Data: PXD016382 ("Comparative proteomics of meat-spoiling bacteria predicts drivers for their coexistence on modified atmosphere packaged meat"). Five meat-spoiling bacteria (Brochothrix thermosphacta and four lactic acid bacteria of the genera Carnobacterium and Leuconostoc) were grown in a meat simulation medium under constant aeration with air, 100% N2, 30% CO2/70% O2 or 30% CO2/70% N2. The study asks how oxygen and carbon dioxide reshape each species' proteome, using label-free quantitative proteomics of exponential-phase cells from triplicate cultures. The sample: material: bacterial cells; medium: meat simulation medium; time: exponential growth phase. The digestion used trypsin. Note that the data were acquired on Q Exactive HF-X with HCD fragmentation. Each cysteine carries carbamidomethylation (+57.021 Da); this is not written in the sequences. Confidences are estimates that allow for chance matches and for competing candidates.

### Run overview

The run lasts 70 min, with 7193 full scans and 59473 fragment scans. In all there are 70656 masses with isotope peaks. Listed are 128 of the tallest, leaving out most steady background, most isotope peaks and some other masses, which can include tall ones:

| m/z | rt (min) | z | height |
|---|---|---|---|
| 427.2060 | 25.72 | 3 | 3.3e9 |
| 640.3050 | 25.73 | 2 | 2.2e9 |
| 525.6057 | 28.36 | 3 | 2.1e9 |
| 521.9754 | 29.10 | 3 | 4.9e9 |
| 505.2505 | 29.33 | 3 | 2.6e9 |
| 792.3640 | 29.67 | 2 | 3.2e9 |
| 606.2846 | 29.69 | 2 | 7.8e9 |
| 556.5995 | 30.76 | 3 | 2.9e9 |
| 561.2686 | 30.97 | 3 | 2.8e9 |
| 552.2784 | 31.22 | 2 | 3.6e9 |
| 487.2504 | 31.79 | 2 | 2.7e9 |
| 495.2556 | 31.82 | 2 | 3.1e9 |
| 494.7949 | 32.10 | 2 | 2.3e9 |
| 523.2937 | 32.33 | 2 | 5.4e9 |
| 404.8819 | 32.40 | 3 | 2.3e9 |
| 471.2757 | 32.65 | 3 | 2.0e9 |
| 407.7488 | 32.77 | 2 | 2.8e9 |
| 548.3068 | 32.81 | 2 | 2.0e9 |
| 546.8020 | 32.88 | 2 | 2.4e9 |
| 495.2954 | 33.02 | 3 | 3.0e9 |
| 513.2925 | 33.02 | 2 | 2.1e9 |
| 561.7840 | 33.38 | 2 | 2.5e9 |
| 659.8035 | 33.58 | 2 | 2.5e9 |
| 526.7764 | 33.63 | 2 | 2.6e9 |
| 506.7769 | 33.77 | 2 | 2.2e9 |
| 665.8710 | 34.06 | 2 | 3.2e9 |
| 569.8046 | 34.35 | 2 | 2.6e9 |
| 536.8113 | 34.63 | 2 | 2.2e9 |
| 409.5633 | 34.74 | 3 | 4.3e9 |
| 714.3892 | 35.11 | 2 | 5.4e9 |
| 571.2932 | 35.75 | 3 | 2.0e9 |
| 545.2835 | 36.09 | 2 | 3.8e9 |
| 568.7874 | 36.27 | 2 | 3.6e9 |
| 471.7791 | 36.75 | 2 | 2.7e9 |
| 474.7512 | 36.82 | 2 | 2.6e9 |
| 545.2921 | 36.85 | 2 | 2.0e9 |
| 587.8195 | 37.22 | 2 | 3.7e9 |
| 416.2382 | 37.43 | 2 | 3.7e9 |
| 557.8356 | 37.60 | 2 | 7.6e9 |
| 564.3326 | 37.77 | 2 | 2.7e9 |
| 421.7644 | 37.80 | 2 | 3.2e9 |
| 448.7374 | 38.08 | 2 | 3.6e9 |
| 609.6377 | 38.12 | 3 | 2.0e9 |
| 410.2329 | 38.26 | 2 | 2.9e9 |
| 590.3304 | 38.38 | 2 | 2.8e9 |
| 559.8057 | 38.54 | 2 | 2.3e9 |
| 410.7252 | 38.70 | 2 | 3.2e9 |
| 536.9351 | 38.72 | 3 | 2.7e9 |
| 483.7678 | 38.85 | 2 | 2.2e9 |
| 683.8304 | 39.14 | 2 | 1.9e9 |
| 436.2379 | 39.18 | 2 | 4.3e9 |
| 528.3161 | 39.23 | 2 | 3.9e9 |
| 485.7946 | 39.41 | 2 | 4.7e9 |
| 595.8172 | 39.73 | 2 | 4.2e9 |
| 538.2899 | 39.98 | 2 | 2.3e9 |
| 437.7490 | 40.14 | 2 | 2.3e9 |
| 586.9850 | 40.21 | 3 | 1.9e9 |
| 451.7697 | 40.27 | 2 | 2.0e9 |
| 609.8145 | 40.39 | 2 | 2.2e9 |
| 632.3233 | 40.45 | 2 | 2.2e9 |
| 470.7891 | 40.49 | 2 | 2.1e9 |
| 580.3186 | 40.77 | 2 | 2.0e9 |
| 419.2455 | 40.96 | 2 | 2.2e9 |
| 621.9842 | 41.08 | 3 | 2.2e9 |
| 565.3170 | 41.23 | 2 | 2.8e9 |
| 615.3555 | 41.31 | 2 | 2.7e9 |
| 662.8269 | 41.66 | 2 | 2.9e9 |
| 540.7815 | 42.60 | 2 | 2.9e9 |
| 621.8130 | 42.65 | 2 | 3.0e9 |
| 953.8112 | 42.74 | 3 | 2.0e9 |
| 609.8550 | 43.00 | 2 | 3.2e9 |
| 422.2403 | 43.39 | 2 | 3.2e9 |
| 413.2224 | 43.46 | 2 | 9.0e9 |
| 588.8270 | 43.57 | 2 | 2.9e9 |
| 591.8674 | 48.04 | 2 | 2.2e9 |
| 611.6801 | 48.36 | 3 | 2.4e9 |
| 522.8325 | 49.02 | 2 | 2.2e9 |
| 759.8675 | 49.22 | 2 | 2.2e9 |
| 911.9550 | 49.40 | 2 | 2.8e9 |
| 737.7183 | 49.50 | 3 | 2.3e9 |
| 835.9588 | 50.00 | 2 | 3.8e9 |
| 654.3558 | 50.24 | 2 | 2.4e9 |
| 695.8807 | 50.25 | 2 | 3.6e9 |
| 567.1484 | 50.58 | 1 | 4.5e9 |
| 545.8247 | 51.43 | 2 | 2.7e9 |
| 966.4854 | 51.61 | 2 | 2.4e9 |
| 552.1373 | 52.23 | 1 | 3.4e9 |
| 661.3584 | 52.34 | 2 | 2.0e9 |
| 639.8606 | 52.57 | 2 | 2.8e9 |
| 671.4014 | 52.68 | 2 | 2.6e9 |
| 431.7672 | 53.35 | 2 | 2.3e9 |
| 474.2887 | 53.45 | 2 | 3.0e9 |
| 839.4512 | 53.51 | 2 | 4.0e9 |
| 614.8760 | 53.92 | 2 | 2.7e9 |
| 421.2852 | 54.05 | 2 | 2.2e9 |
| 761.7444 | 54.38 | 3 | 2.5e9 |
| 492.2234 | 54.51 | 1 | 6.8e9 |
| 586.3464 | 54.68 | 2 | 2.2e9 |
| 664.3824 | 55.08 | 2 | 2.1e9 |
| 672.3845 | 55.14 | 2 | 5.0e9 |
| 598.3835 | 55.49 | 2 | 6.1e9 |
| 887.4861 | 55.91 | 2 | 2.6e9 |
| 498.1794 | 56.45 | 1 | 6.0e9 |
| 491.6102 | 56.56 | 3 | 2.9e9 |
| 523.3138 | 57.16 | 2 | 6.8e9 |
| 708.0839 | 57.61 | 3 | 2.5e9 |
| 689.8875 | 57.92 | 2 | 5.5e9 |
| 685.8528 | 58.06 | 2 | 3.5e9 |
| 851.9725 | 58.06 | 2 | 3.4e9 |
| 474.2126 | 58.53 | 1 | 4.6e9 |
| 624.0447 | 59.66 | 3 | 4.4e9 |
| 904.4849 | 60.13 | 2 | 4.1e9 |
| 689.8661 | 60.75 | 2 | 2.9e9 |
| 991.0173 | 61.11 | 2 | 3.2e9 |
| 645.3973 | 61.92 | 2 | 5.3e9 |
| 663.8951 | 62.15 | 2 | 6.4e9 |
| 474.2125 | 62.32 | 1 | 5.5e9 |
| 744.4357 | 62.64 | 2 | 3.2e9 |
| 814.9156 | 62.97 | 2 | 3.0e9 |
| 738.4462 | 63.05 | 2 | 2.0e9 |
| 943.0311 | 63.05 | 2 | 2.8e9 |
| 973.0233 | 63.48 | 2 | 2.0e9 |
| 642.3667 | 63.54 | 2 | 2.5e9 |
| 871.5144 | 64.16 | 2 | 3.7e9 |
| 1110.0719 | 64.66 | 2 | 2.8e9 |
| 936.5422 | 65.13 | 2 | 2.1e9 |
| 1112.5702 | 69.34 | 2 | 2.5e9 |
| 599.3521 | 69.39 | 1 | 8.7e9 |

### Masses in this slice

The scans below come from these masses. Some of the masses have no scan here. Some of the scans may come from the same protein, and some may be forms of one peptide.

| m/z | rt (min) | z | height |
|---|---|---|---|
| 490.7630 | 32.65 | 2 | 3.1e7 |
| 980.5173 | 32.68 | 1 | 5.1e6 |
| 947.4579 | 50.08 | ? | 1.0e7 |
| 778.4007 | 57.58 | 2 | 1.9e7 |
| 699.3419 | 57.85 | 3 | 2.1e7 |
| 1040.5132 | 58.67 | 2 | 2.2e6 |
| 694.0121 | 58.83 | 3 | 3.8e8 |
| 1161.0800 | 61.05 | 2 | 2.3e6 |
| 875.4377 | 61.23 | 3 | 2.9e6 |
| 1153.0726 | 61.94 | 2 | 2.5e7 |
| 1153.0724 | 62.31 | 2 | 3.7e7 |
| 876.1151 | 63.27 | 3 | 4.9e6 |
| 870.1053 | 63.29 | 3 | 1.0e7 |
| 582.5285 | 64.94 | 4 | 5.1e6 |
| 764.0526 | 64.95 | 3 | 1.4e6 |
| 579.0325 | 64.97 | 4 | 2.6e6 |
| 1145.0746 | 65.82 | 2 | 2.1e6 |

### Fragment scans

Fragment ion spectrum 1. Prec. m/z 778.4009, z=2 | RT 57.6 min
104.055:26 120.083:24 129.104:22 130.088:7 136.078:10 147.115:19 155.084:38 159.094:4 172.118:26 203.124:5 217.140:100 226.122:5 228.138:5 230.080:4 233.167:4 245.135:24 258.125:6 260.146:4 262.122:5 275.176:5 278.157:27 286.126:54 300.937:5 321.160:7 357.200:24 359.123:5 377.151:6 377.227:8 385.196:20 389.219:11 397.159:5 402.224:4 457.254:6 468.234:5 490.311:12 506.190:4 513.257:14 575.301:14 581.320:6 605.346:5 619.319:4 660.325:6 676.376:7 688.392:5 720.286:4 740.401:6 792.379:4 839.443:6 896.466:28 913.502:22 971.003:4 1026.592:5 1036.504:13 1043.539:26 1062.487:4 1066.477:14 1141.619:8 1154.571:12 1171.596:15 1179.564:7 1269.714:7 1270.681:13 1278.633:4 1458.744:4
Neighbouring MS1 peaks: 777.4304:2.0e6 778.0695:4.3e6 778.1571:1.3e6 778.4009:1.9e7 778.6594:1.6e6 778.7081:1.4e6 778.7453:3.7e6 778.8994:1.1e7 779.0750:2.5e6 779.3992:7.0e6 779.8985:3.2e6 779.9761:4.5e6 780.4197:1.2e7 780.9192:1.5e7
Call: PGMVQFGYADLVMK
P(correct): 0.99
Source protein: Aldehyde-alcohol dehydrogenase (CKN69_12380, A0A2R8A1J6)
Peak annotations:
- 147.12: y(1)
- 278.16: y(2)
- 377.23: y(3)
- 490.31: y(4)
- 605.35: y(5)
- 676.38: y(6)
- 839.44: y(7)
- 896.47: y(8)
- 1043.54: y(9)
- 1171.60: y(10)
- 1458.74: y(13)
- 155.08: b(2)
- 286.13: b(3)
- 385.20: b(4)
- 513.26: b(5)
- 660.33: b(6)
- 1066.48: b(10)
- 1179.56: b(11)
- 1278.63: b(12)
- 129.10: y(1)-H2O
- 130.09: y(1)-NH3
- 260.15: y(2)-H2O
- 1154.57: y(10)-NH3
- 357.20: a(4)
- 228.14: int VQ
- 104.06: M immonium
- 120.08: F immonium
- 136.08: Y immonium

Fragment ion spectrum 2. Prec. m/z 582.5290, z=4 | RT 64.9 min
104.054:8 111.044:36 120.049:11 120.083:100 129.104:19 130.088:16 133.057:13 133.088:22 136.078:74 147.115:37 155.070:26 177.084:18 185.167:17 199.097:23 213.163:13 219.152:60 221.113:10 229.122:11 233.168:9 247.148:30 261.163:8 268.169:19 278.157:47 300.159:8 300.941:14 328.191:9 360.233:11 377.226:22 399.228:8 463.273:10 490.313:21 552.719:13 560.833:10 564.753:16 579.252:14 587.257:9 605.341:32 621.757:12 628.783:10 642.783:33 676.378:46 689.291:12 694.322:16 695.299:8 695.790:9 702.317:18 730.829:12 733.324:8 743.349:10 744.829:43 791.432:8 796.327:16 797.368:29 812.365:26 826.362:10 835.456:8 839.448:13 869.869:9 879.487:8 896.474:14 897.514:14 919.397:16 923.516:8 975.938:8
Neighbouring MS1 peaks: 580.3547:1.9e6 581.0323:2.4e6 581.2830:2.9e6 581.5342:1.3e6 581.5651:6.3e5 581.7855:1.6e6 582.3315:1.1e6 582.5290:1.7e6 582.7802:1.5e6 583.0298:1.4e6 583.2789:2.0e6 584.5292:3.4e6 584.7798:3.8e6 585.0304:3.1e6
Call: VFLVCDPGMVQFGYADLVMK plus a calcium ion in place of two protons (+37.947 Da), site not determined
P(correct): 0.40
Alternative assignments: something unlisted 0.60
Source protein: Aldehyde-alcohol dehydrogenase (CKN69_12380, A0A2R8A1J6), if the peptide is right
Peak annotations:
- 147.12: y(1)
- 278.16: y(2)
- 377.23: y(3)
- 490.31: y(4)
- 605.34: y(5)
- 676.38: y(6)
- 839.45: y(7)
- 896.47: y(8)
- 247.15: b(2)
- 360.23: b(3)
- 129.10: y(1)-H2O
- 130.09: y(1)-NH3
- 219.15: a(2)
- 185.17: int LV-CO
- 213.16: int LV
- 229.12: int DL
- 233.17: int FL-CO
- 261.16: int FL
- 300.16: int ADL
- 328.19: int DLV
- 399.23: int ADLV
- 104.05: M immonium
- 120.08: F immonium
- 136.08: Y immonium

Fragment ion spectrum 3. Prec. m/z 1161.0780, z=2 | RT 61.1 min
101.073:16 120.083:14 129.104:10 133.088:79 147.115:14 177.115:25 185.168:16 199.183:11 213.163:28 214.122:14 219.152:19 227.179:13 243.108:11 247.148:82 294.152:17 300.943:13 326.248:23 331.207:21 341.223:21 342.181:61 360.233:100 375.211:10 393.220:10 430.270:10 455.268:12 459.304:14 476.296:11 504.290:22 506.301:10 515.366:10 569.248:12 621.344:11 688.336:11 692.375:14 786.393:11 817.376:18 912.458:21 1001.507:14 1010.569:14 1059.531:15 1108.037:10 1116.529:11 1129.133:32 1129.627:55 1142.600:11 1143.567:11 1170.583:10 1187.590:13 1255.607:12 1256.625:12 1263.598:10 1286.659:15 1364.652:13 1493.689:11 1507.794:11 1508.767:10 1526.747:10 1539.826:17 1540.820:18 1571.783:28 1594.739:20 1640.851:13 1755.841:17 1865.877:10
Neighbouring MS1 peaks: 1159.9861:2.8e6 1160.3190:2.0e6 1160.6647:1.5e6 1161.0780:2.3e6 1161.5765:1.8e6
Call: VFLVCDPGM[Oxidation]VQFGYADLVM[Oxidation]K
P(correct): 0.90
Source protein: Aldehyde-alcohol dehydrogenase (CKN69_12380, A0A2R8A1J6)
Peak annotations:
- 147.12: y(1)
- 294.15: y(2)
- 393.22: y(3)
- 692.38: y(6)
- 912.46: y(8)
- 1059.53: y(9)
- 1187.59: y(10)
- 1286.66: y(11)
- 247.15: b(2)
- 360.23: b(3)
- 459.30: b(4)
- 129.10: y(1)-H2O
- 375.21: y(3)-H2O
- 1116.53: b(10)-H2O
- 219.15: a(2)
- 101.07: Q immonium
- 120.08: F immonium

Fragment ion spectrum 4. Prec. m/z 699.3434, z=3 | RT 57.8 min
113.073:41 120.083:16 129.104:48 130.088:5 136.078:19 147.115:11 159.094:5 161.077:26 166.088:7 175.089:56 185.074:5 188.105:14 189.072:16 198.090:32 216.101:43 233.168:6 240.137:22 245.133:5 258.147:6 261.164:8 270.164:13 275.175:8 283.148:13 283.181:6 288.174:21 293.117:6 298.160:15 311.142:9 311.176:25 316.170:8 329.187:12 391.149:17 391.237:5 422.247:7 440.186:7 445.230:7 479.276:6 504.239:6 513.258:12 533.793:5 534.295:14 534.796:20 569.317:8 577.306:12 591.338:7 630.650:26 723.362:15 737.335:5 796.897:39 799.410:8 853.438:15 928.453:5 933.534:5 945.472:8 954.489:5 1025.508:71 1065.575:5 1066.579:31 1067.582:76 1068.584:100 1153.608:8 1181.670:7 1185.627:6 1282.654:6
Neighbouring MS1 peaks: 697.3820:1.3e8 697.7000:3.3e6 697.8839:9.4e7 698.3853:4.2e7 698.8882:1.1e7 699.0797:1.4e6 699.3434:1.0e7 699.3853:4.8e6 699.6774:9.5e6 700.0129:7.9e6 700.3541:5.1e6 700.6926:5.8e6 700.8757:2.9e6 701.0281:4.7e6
Call: GM[Oxidation]WLFYEKPETEFFGAK
P(correct): 0.75
Alternative assignments: GMW[Oxidation]LFYEKPETEFFGAK 0.25
Positional isomers that this scan does not fully resolve.
Source protein: Aldehyde-alcohol dehydrogenase (CKN69_12380, A0A2R8A1J6)
Peak annotations (top candidate):
- 147.12: y(1)
- 275.18: y(3)
- 422.25: y(4)
- 569.32: y(5)
- 799.41: y(7)
- 928.45: y(8)
- 1025.51: y(9)
- 513.26: y(9)²⁺
- 1153.61: y(10)
- 577.31: y(10)²⁺
- 1282.65: y(11)
- 723.36: y(12)²⁺
- 796.90: y(13)²⁺
- 853.44: y(14)²⁺
- 391.15: b(3)
- 504.24: b(4)
- 129.10: y(1)-H2O
- 130.09: y(1)-NH3
- 258.15: y(3)-NH3
- 440.19: int FYE
- 120.08: F immonium
- 136.08: Y immonium
- 159.09: W immonium

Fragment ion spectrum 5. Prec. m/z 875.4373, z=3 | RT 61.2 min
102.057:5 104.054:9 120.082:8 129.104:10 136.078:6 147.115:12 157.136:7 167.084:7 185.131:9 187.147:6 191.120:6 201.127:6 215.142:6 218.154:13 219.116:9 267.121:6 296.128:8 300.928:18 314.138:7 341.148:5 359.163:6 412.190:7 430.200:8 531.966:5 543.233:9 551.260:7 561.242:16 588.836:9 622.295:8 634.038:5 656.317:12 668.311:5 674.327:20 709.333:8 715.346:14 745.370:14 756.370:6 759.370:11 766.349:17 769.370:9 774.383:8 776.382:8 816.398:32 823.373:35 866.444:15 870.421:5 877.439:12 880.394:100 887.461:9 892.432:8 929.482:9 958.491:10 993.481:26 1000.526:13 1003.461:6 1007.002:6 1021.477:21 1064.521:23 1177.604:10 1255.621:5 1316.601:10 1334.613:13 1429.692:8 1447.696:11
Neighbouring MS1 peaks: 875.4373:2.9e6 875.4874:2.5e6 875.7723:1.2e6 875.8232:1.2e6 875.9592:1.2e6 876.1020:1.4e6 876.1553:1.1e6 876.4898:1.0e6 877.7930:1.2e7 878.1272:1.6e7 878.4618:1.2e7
Call: AGTEAMIAFEPDTIIALGGGSAM[Oxidation]DAAK
P(correct): 0.99
Source protein: Aldehyde-alcohol dehydrogenase (CKN69_12380, A0A2R8A1J6)
Peak annotations:
- 147.12: y(1)
- 218.15: y(2)
- 551.26: y(5)
- 622.30: y(6)
- 709.33: y(7)
- 766.35: y(8)
- 823.37: y(9)
- 412.19: y(9)²⁺
- 880.39: y(10)
- 993.48: y(11)
- 1064.52: y(12)
- 1177.60: y(13)
- 359.16: b(4)
- 430.20: b(5)
- 561.24: b(6)
- 674.33: b(7)
- 892.43: b(9)
- 1021.48: b(10)
- 1334.61: b(13)
- 1447.70: b(14)
- 129.10: y(1)-H2O
- 201.13: y(2)-NH3
- 759.37: y(9)-CH4SO
- 816.40: y(10)-CH4SO
- 929.48: y(11)-CH4SO
- 1000.53: y(12)-CH4SO
- 745.37: y(16)-NH3²⁺
- 341.15: b(4)-H2O
- 543.23: b(6)-H2O
- 656.32: b(7)-H2O
- 1003.46: b(10)-H2O
- 1316.60: b(13)-H2O
- 1429.69: b(14)-H2O
- 157.14: int IA-CO
- 185.13: int IA
- 187.15: int TI-CO
- 191.12: int AF-CO
- 215.14: int TI
- 219.12: int AF
- 296.13: int PDT-H2O
- 314.14: int PDT
- 102.06: E immonium
- 104.05: M immonium
- 120.08: F immonium

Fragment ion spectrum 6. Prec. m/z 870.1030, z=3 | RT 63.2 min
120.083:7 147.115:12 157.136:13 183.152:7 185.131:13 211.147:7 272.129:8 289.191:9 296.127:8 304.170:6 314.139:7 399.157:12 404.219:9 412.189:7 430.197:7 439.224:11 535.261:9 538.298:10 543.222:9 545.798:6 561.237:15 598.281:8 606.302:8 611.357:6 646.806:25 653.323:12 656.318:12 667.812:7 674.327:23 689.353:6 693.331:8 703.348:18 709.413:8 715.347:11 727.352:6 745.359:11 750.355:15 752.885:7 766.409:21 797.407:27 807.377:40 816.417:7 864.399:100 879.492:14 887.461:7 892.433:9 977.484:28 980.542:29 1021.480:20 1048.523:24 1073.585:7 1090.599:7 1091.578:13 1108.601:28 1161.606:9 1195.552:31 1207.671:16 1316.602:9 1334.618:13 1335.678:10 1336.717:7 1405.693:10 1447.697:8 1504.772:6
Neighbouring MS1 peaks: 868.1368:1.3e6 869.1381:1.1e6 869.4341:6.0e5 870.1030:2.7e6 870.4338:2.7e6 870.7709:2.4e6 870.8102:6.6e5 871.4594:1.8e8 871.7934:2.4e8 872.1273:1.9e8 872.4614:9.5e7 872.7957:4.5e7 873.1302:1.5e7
Against scan 5, this peptide measures about 16.00 Da lighter. Recurring here: scan 5's b(5), b(6), b(7), b(9), b(10), b(13), b(14) and y(1). Moved by the same mass: that scan's y(5) to 535.26, y(6) to 606.30, y(7) to 693.33, y(8) to 750.36, y(9) to 807.38.
Call: AGTEAMIAFEPDTIIALGGGSAMDAAK
P(correct): 0.99
Source protein: Aldehyde-alcohol dehydrogenase (CKN69_12380, A0A2R8A1J6)
Peak annotations:
- 147.12: y(1)
- 289.19: y(3)
- 404.22: y(4)
- 535.26: y(5)
- 606.30: y(6)
- 693.33: y(7)
- 750.36: y(8)
- 807.38: y(9)
- 864.40: y(10)
- 977.48: y(11)
- 1048.52: y(12)
- 1161.61: y(13)
- 430.20: b(5)
- 561.24: b(6)
- 674.33: b(7)
- 745.36: b(8)
- 892.43: b(9)
- 1021.48: b(10)
- 1334.62: b(13)
- 1447.70: b(14)
- 412.19: b(5)-H2O
- 656.32: b(7)-H2O
- 727.35: b(8)-H2O
- 1316.60: b(13)-H2O
- 157.14: int IA-CO
- 185.13: int IA
- 296.13: int PDT-H2O
- 314.14: int PDT
- 120.08: F immonium

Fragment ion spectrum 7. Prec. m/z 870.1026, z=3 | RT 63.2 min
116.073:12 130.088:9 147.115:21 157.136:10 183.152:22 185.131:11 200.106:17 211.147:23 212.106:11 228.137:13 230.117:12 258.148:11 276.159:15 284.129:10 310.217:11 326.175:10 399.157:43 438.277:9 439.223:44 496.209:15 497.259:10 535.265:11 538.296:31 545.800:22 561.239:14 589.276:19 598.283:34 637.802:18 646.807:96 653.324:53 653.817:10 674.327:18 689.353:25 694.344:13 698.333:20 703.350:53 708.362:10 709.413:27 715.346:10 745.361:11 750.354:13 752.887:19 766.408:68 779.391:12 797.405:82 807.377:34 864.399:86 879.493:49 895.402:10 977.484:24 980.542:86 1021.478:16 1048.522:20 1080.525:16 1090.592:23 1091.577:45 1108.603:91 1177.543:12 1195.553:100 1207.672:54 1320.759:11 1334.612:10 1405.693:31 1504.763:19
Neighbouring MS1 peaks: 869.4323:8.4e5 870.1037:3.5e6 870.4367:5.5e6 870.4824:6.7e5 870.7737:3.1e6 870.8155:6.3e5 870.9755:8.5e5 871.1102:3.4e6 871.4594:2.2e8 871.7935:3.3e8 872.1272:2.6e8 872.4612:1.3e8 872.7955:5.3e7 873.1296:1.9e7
Same precursor as scan 6 and at about the same time. Recurring here: scan 6's b(13), y(1), y(5), y(8), y(9), y(10), y(11) and y(12).
Call: AGTEAMIAFEPDTIIALGGGSAMDAAK
P(correct): 0.99
Source protein: Aldehyde-alcohol dehydrogenase (CKN69_12380, A0A2R8A1J6)
Peak annotations:
- 147.12: y(1)
- 535.27: y(5)
- 750.35: y(8)
- 807.38: y(9)
- 864.40: y(10)
- 977.48: y(11)
- 1048.52: y(12)
- 230.12: b(3)
- 561.24: b(6)
- 674.33: b(7)
- 745.36: b(8)
- 1021.48: b(10)
- 1334.61: b(13)
- 130.09: y(1)-NH3
- 589.28: y(6)-NH3
- 212.11: b(3)-H2O

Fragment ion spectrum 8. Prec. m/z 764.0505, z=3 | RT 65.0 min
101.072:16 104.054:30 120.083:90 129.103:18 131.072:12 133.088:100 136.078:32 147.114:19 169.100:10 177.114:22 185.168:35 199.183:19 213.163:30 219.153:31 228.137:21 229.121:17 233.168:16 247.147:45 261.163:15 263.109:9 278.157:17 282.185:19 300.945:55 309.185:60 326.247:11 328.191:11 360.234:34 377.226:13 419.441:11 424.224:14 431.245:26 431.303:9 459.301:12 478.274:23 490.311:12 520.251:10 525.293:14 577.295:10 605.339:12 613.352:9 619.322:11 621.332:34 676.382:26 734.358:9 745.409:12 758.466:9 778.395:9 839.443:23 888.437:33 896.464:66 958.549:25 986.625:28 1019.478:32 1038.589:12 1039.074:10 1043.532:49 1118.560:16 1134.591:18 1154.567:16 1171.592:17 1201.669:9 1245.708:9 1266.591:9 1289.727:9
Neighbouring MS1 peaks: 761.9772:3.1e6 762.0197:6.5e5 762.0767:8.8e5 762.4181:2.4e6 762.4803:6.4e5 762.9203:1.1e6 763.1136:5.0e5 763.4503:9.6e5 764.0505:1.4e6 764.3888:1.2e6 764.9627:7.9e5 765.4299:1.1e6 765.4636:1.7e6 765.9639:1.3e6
Call: VFLVCDPGMVQFGYADLVMK at M+1
P(correct): 0.99
Source protein: Aldehyde-alcohol dehydrogenase (CKN69_12380, A0A2R8A1J6)
Peak annotations:
- 147.11: y(1)
- 278.16: y(2)
- 377.23: y(3)
- 490.31: y(4)
- 605.34: y(5)
- 676.38: y(6)
- 839.44: y(7)
- 896.46: y(8)
- 1043.53: y(9)
- 1171.59: y(10)
- 778.40: y(14)²⁺
- 247.15: b(2)
- 360.23: b(3)
- 459.30: b(4)
- 734.36: b(6)
- 888.44: b(8)
- 1019.48: b(9)
- 129.10: y(1)-H2O
- 1154.57: y(10)-NH3
- 577.30: y(10)-H2O²⁺
- 219.15: a(2)
- 431.30: a(4)
- 185.17: int LV-CO
- 213.16: int LV
- 228.14: int VQ
- 229.12: int DL
- 233.17: int FL-CO
- 261.16: int FL
- 328.19: int DLV
- 101.07: Q immonium
- 104.05: M immonium
- 120.08: F immonium
- 136.08: Y immonium

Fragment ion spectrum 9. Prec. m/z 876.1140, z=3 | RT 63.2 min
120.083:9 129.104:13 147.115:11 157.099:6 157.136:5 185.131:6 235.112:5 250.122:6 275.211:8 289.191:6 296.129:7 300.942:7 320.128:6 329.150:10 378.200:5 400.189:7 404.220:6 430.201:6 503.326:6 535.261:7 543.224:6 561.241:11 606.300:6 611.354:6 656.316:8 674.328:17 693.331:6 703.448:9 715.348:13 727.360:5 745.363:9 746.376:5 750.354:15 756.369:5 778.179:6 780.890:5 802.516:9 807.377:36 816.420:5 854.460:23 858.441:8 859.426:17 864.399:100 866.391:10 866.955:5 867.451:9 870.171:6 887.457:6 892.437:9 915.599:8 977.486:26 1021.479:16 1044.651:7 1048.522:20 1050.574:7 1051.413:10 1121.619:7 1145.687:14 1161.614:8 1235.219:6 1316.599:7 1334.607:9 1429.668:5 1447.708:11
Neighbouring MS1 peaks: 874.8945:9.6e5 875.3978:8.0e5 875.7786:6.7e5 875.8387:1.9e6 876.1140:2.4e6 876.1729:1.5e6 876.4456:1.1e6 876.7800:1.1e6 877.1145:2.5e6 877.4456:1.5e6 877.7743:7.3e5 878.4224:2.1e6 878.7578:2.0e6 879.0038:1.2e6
Call: AGTEAMIAFEP[Oxidation]DTIIALGGGSAMDAAK at M+2
P(correct): 0.90
Source protein: Aldehyde-alcohol dehydrogenase (CKN69_12380, A0A2R8A1J6)
Peak annotations:
- 147.12: y(1)
- 289.19: y(3)
- 404.22: y(4)
- 535.26: y(5)
- 606.30: y(6)
- 693.33: y(7)
- 750.35: y(8)
- 807.38: y(9)
- 864.40: y(10)
- 977.49: y(11)
- 1048.52: y(12)
- 1161.61: y(13)
- 430.20: b(5)
- 561.24: b(6)
- 674.33: b(7)
- 745.36: b(8)
- 892.44: b(9)
- 1021.48: b(10)
- 129.10: y(1)-H2O
- 656.32: b(7)-H2O
- 727.36: b(8)-H2O
- 157.14: int IA-CO
- 185.13: int IA
- 120.08: F immonium

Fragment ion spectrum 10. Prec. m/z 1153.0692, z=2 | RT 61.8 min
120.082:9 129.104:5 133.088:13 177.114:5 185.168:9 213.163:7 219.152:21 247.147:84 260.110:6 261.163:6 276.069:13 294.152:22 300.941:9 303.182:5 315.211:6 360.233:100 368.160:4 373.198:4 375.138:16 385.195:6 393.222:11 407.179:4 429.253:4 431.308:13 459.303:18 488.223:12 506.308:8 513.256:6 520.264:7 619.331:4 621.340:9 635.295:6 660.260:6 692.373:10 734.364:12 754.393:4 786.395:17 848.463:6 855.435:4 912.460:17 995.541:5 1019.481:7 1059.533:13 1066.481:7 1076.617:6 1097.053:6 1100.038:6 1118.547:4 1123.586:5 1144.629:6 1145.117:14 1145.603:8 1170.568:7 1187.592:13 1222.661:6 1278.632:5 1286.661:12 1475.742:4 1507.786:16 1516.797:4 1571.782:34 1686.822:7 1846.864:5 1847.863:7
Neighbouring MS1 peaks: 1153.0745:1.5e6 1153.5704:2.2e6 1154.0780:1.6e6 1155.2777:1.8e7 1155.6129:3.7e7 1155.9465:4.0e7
Against scan 3, the neutral mass is about 16.02 Da lighter. Recurring here: that scan's b(4), y(2), y(3), y(6), y(8), y(9), y(10) and y(11).
Call: VFLVCDPGMVQFGYADLVM[Oxidation]K
P(correct): 0.99
Source protein: Aldehyde-alcohol dehydrogenase (CKN69_12380, A0A2R8A1J6)
Peak annotations:
- 294.15: y(2)
- 393.22: y(3)
- 506.31: y(4)
- 621.34: y(5)
- 692.37: y(6)
- 855.44: y(7)
- 912.46: y(8)
- 1059.53: y(9)
- 1187.59: y(10)
- 1286.66: y(11)
- 1571.78: y(14)
- 786.40: y(14)²⁺
- 1686.82: y(15)
- 247.15: b(2)
- 360.23: b(3)
- 459.30: b(4)
- 619.33: b(5)
- 734.36: b(6)
- 1019.48: b(9)
- 1118.55: b(10)
- 129.10: y(1)-H2O
- 848.46: y(8)-CH4SO
- 1123.59: y(10)-CH4SO
- 1170.57: y(10)-NH3
- 1222.66: y(11)-CH4SO
- 1507.79: y(14)-CH4SO
- 754.39: y(14)-CH4SO²⁺
- 219.15: a(2)
- 431.31: a(4)
- 185.17: int LV-CO
- 213.16: int LV
- 260.11: int VC
- 261.16: int FL
- 276.07: int CD
- 373.20: int LVC
- 375.14: int VCD
- 385.20: int PGMV
- 488.22: int LVCD
- 513.26: int PGMVQ
- 520.26: int FLVC
- 120.08: F immonium

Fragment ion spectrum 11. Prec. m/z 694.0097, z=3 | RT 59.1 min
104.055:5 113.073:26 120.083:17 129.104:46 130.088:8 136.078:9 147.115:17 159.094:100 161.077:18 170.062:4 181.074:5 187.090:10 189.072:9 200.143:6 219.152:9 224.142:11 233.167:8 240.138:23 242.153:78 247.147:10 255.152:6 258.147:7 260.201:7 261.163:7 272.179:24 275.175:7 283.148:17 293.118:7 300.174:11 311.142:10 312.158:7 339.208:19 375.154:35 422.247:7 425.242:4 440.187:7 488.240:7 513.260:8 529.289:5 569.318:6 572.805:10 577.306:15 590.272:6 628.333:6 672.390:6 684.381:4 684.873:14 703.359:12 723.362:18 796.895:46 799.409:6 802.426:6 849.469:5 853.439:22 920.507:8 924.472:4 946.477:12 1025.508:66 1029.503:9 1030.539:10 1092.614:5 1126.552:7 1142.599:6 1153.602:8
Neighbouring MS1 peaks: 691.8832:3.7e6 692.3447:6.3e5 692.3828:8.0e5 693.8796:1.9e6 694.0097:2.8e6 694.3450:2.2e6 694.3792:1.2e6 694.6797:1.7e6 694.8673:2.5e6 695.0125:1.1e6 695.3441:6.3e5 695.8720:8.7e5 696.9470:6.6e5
Call: GMWLFYEKPETEFFGAK
P(correct): 0.99
Source protein: Aldehyde-alcohol dehydrogenase (CKN69_12380, A0A2R8A1J6)
Peak annotations:
- 147.12: y(1)
- 275.18: y(3)
- 422.25: y(4)
- 569.32: y(5)
- 799.41: y(7)
- 1025.51: y(9)
- 513.26: y(9)²⁺
- 1153.60: y(10)
- 577.31: y(10)²⁺
- 723.36: y(12)²⁺
- 796.90: y(13)²⁺
- 853.44: y(14)²⁺
- 946.48: y(15)²⁺
- 189.07: b(2)
- 375.15: b(3)
- 488.24: b(4)
- 129.10: y(1)-H2O
- 130.09: y(1)-NH3
- 200.14: y(2)-H2O
- 258.15: y(3)-NH3
- 161.08: a(2)
- 233.17: int LF-CO
- 261.16: int LF
- 272.18: int WL-CO
- 283.15: int FY-CO
- 293.12: int YE
- 300.17: int WL
- 311.14: int FY
- 440.19: int FYE
- 104.06: M immonium
- 120.08: F immonium
- 136.08: Y immonium
- 159.09: W immonium

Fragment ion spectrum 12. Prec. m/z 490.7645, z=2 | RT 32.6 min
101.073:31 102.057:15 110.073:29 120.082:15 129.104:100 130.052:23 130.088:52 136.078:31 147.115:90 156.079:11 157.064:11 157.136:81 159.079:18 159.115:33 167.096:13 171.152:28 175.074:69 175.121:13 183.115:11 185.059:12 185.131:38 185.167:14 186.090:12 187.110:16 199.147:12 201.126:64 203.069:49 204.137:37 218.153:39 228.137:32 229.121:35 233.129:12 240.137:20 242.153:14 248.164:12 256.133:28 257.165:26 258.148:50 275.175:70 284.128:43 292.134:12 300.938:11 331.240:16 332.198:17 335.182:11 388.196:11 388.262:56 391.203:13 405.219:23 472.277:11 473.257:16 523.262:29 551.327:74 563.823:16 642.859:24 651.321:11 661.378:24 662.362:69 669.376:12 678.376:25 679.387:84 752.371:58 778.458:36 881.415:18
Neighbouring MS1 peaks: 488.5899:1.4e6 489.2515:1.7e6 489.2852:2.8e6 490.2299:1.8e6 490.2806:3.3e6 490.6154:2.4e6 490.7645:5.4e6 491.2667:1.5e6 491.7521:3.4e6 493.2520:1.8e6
Call: N[Deamidated]SVQYLQK
P(correct): 0.98
Source protein: Aldehyde-alcohol dehydrogenase (CKN69_12380, A0A2R8A1J6)
Peak annotations:
- 147.12: y(1)
- 275.18: y(2)
- 388.26: y(3)
- 551.33: y(4)
- 679.39: y(5)
- 778.46: y(6)
- 203.07: b(2)
- 129.10: y(1)-H2O
- 130.09: y(1)-NH3
- 257.17: y(2)-H2O
- 258.15: y(2)-NH3
- 662.36: y(5)-NH3
- 185.06: b(2)-H2O
- 284.13: b(3)-H2O
- 175.07: a(2)
- 391.20: int VQY
- 405.22: int QYL
- 101.07: Q immonium
- 136.08: Y immonium

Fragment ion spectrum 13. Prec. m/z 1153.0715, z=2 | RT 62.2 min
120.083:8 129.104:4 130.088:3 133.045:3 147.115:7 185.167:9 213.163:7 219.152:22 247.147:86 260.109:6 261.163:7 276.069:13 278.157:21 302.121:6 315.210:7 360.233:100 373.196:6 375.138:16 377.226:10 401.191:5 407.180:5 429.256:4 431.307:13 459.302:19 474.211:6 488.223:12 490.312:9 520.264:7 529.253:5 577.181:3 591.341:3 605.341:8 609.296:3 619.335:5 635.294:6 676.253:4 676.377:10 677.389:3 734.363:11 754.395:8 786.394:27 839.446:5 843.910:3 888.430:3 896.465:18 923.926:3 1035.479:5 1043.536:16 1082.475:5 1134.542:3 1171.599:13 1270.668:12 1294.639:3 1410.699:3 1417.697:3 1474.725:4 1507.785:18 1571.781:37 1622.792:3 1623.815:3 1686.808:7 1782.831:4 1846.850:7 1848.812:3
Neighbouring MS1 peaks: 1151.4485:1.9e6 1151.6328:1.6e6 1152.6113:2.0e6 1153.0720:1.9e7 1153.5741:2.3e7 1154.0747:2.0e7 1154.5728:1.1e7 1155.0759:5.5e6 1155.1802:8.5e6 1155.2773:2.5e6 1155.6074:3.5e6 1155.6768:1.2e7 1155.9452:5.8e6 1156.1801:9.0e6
Same precursor as scan 10 and at about the same time. A modification may sit on another residue here, which would move the fragments between the two sites. The peaks in common include that scan's b(2), b(3), b(4), b(5), b(6), y(14), y(14)²⁺ and y(15).
Call: VFLVCDPGM[Oxidation]VQFGYADLVMK
P(correct): 0.99
Source protein: Aldehyde-alcohol dehydrogenase (CKN69_12380, A0A2R8A1J6)
Peak annotations:
- 147.12: y(1)
- 278.16: y(2)
- 377.23: y(3)
- 490.31: y(4)
- 605.34: y(5)
- 676.38: y(6)
- 839.45: y(7)
- 896.47: y(8)
- 1043.54: y(9)
- 1171.60: y(10)
- 1270.67: y(11)
- 1417.70: y(12)
- 1474.73: y(13)
- 1571.78: y(14)
- 786.39: y(14)²⁺
- 1686.81: y(15)
- 843.91: y(15)²⁺
- 1846.85: y(16)
- 923.93: y(16)²⁺
- 247.15: b(2)
- 360.23: b(3)
- 459.30: b(4)
- 619.34: b(5)
- 734.36: b(6)
- 1035.48: b(9)
- 1134.54: b(10)
- 129.10: y(1)-H2O
- 130.09: y(1)-NH3
- 1507.79: y(14)-CH4SO
- 754.40: y(14)-CH4SO²⁺
- 1782.83: y(16)-CH4SO
- 219.15: a(2)
- 431.31: a(4)
- 591.34: a(5)
- 185.17: int LV-CO
- 213.16: int LV
- 260.11: int VC
- 261.16: int FL
- 276.07: int CD
- 302.12: int PGM[Oxidation]
- 373.20: int LVC
- 375.14: int VCD
- 401.19: int PGM[Oxidation]V
- 488.22: int LVCD
- 520.26: int FLVC
- 529.25: int PGM[Oxidation]VQ
- 120.08: F immonium
- 133.05: C(cam) immonium

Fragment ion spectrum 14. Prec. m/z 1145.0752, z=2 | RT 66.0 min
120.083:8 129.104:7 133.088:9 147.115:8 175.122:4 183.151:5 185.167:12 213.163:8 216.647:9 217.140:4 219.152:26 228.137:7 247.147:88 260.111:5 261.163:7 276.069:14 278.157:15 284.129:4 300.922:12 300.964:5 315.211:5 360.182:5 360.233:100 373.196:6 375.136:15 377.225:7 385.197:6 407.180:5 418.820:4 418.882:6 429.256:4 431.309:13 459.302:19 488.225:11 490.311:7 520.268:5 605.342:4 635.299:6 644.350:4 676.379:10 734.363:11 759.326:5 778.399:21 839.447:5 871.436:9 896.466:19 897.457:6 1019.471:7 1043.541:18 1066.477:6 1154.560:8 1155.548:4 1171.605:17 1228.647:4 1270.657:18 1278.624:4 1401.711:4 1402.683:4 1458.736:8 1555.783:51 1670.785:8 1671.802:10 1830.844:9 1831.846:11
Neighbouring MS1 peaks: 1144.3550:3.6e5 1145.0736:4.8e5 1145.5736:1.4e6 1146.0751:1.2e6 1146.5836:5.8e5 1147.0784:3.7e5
Against scan 10, this peptide measures about 15.99 Da lighter. The peaks in common include that scan's b(2), b(3), b(4), b(6) and b(9). Moved by the same mass: that scan's y(2) to 278.16, y(3) to 377.23, y(4) to 490.31, y(5) to 605.34, y(6) to 676.38.
Call: VFLVCDPGMVQFGYADLVMK
P(correct): 0.99
Source protein: Aldehyde-alcohol dehydrogenase (CKN69_12380, A0A2R8A1J6)
Peak annotations:
- 147.12: y(1)
- 278.16: y(2)
- 377.23: y(3)
- 490.31: y(4)
- 605.34: y(5)
- 676.38: y(6)
- 839.45: y(7)
- 896.47: y(8)
- 1043.54: y(9)
- 1171.61: y(10)
- 1270.66: y(11)
- 1401.71: y(12)
- 1458.74: y(13)
- 1555.78: y(14)
- 778.40: y(14)²⁺
- 1830.84: y(16)
- 247.15: b(2)
- 360.23: b(3)
- 459.30: b(4)
- 734.36: b(6)
- 1019.47: b(9)
- 129.10: y(1)-H2O
- 1154.56: y(10)-NH3
- 219.15: a(2)
- 431.31: a(4)
- 185.17: int LV-CO
- 213.16: int LV
- 228.14: int VQ
- 260.11: int VC
- 261.16: int FL
- 276.07: int CD
- 373.20: int LVC
- 375.14: int VCD
- 385.20: int PGMV
- 488.23: int LVCD
- 520.27: int FLVC
- 120.08: F immonium
- 1831.85: y(16)+i

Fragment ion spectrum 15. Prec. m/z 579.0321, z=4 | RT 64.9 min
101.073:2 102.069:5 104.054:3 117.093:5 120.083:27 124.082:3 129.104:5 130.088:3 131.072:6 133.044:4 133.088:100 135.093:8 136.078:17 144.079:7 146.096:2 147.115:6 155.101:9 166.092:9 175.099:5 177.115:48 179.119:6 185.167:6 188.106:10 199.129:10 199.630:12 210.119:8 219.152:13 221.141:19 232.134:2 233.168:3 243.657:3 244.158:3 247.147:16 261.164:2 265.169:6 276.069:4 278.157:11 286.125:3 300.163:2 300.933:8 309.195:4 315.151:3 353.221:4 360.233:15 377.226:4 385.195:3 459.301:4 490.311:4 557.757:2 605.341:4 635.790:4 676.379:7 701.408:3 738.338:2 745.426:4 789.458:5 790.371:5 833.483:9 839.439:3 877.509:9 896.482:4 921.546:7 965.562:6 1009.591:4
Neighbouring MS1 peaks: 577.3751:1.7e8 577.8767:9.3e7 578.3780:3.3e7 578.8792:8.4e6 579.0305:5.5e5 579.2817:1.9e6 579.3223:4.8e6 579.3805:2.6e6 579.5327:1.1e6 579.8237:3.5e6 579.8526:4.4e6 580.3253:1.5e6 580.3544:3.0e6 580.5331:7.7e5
Call: no confident match

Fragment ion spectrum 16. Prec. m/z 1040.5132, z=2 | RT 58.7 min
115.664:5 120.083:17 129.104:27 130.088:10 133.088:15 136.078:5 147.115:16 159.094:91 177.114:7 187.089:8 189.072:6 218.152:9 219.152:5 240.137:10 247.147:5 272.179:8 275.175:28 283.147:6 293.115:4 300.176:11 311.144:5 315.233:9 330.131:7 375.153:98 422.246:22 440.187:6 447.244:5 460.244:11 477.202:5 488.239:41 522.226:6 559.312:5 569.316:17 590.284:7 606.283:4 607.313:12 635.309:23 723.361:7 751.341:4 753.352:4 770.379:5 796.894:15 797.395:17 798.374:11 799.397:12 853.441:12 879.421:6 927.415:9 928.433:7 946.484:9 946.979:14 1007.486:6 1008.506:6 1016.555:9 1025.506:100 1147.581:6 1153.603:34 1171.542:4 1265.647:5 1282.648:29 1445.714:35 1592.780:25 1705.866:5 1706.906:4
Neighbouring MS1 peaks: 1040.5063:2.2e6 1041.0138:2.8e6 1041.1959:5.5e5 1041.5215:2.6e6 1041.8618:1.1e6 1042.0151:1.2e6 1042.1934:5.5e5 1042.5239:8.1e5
The same neutral mass as scan 11, in a different charge state and at about the same time. The peaks in common include scan 11's y(4), y(5), y(9), y(10), y(12)²⁺, y(13)²⁺, y(14)²⁺ and y(15)²⁺.
Call: GMWLFYEKPETEFFGAK
P(correct): 0.99
Source protein: Aldehyde-alcohol dehydrogenase (CKN69_12380, A0A2R8A1J6)
Peak annotations:
- 147.12: y(1)
- 218.15: y(2)
- 275.18: y(3)
- 422.25: y(4)
- 569.32: y(5)
- 1025.51: y(9)
- 1153.60: y(10)
- 1282.65: y(11)
- 1445.71: y(12)
- 723.36: y(12)²⁺
- 1592.78: y(13)
- 796.89: y(13)²⁺
- 1705.87: y(14)
- 853.44: y(14)²⁺
- 946.48: y(15)²⁺
- 189.07: b(2)
- 375.15: b(3)
- 488.24: b(4)
- 635.31: b(5)
- 798.37: b(6)
- 927.42: b(7)
- 129.10: y(1)-H2O
- 130.09: y(1)-NH3
- 460.24: a(4)
- 607.31: a(5)
- 770.38: a(6)
- 272.18: int WL-CO
- 283.15: int FY-CO
- 293.12: int YE
- 300.18: int WL
- 311.14: int FY
- 440.19: int FYE
- 447.24: int WLF
- 751.34: int PETEFF
- 120.08: F immonium
- 136.08: Y immonium
- 159.09: W immonium
- 797.40: y(13)²⁺+i
- 946.98: y(15)²⁺+i

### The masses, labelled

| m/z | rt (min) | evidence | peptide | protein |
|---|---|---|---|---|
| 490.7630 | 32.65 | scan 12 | N[Deamidated]SVQYLQK | Aldehyde-alcohol dehydrogenase (A0A2R8A1J6) |
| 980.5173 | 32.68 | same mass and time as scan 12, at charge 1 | N[Deamidated]SVQYLQK | Aldehyde-alcohol dehydrogenase (A0A2R8A1J6) |
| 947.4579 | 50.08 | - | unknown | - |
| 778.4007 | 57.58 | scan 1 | PGMVQFGYADLVMK | Aldehyde-alcohol dehydrogenase (A0A2R8A1J6) |
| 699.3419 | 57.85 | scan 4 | GM[Oxidation]WLFYEKPETEFFGAK (site uncertain) | Aldehyde-alcohol dehydrogenase (A0A2R8A1J6) |
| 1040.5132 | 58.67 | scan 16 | GMWLFYEKPETEFFGAK | Aldehyde-alcohol dehydrogenase (A0A2R8A1J6) |
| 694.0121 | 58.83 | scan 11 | GMWLFYEKPETEFFGAK | Aldehyde-alcohol dehydrogenase (A0A2R8A1J6) |
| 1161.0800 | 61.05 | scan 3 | VFLVCDPGM[Oxidation]VQFGYADLVM[Oxidation]K | Aldehyde-alcohol dehydrogenase (A0A2R8A1J6) |
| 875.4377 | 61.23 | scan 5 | AGTEAMIAFEPDTIIALGGGSAM[Oxidation]DAAK | Aldehyde-alcohol dehydrogenase (A0A2R8A1J6) |
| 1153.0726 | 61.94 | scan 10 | VFLVCDPGMVQFGYADLVM[Oxidation]K | Aldehyde-alcohol dehydrogenase (A0A2R8A1J6) |
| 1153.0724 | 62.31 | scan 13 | VFLVCDPGM[Oxidation]VQFGYADLVMK | Aldehyde-alcohol dehydrogenase (A0A2R8A1J6) |
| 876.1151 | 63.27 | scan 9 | AGTEAMIAFEP[Oxidation]DTIIALGGGSAMDAAK at M+2 | Aldehyde-alcohol dehydrogenase (A0A2R8A1J6) |
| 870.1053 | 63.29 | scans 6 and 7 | AGTEAMIAFEPDTIIALGGGSAMDAAK | Aldehyde-alcohol dehydrogenase (A0A2R8A1J6) |
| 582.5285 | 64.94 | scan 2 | VFLVCDPGMVQFGYADLVMK and a calcium ion in place of two protons (+37.947 Da), position not fixed by the fragments (only a guess) | Aldehyde-alcohol dehydrogenase (A0A2R8A1J6), if the peptide is right |
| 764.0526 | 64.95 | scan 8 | VFLVCDPGMVQFGYADLVMK at M+1 | Aldehyde-alcohol dehydrogenase (A0A2R8A1J6) |
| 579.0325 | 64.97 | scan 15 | unknown | - |
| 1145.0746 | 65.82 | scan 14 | VFLVCDPGMVQFGYADLVMK | Aldehyde-alcohol dehydrogenase (A0A2R8A1J6) |

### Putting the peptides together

- Scans 1, 3, 4, 5, 6, 7, 8, 9, 10, 11, 12, 13, 14 and 16: 5 peptides of Aldehyde-alcohol dehydrogenase (CKN69_12380, A0A2R8A1J6). These scans cover residues 474-481, 488-507 and 535-578 of its 867 residues. Scan 2 may belong here too.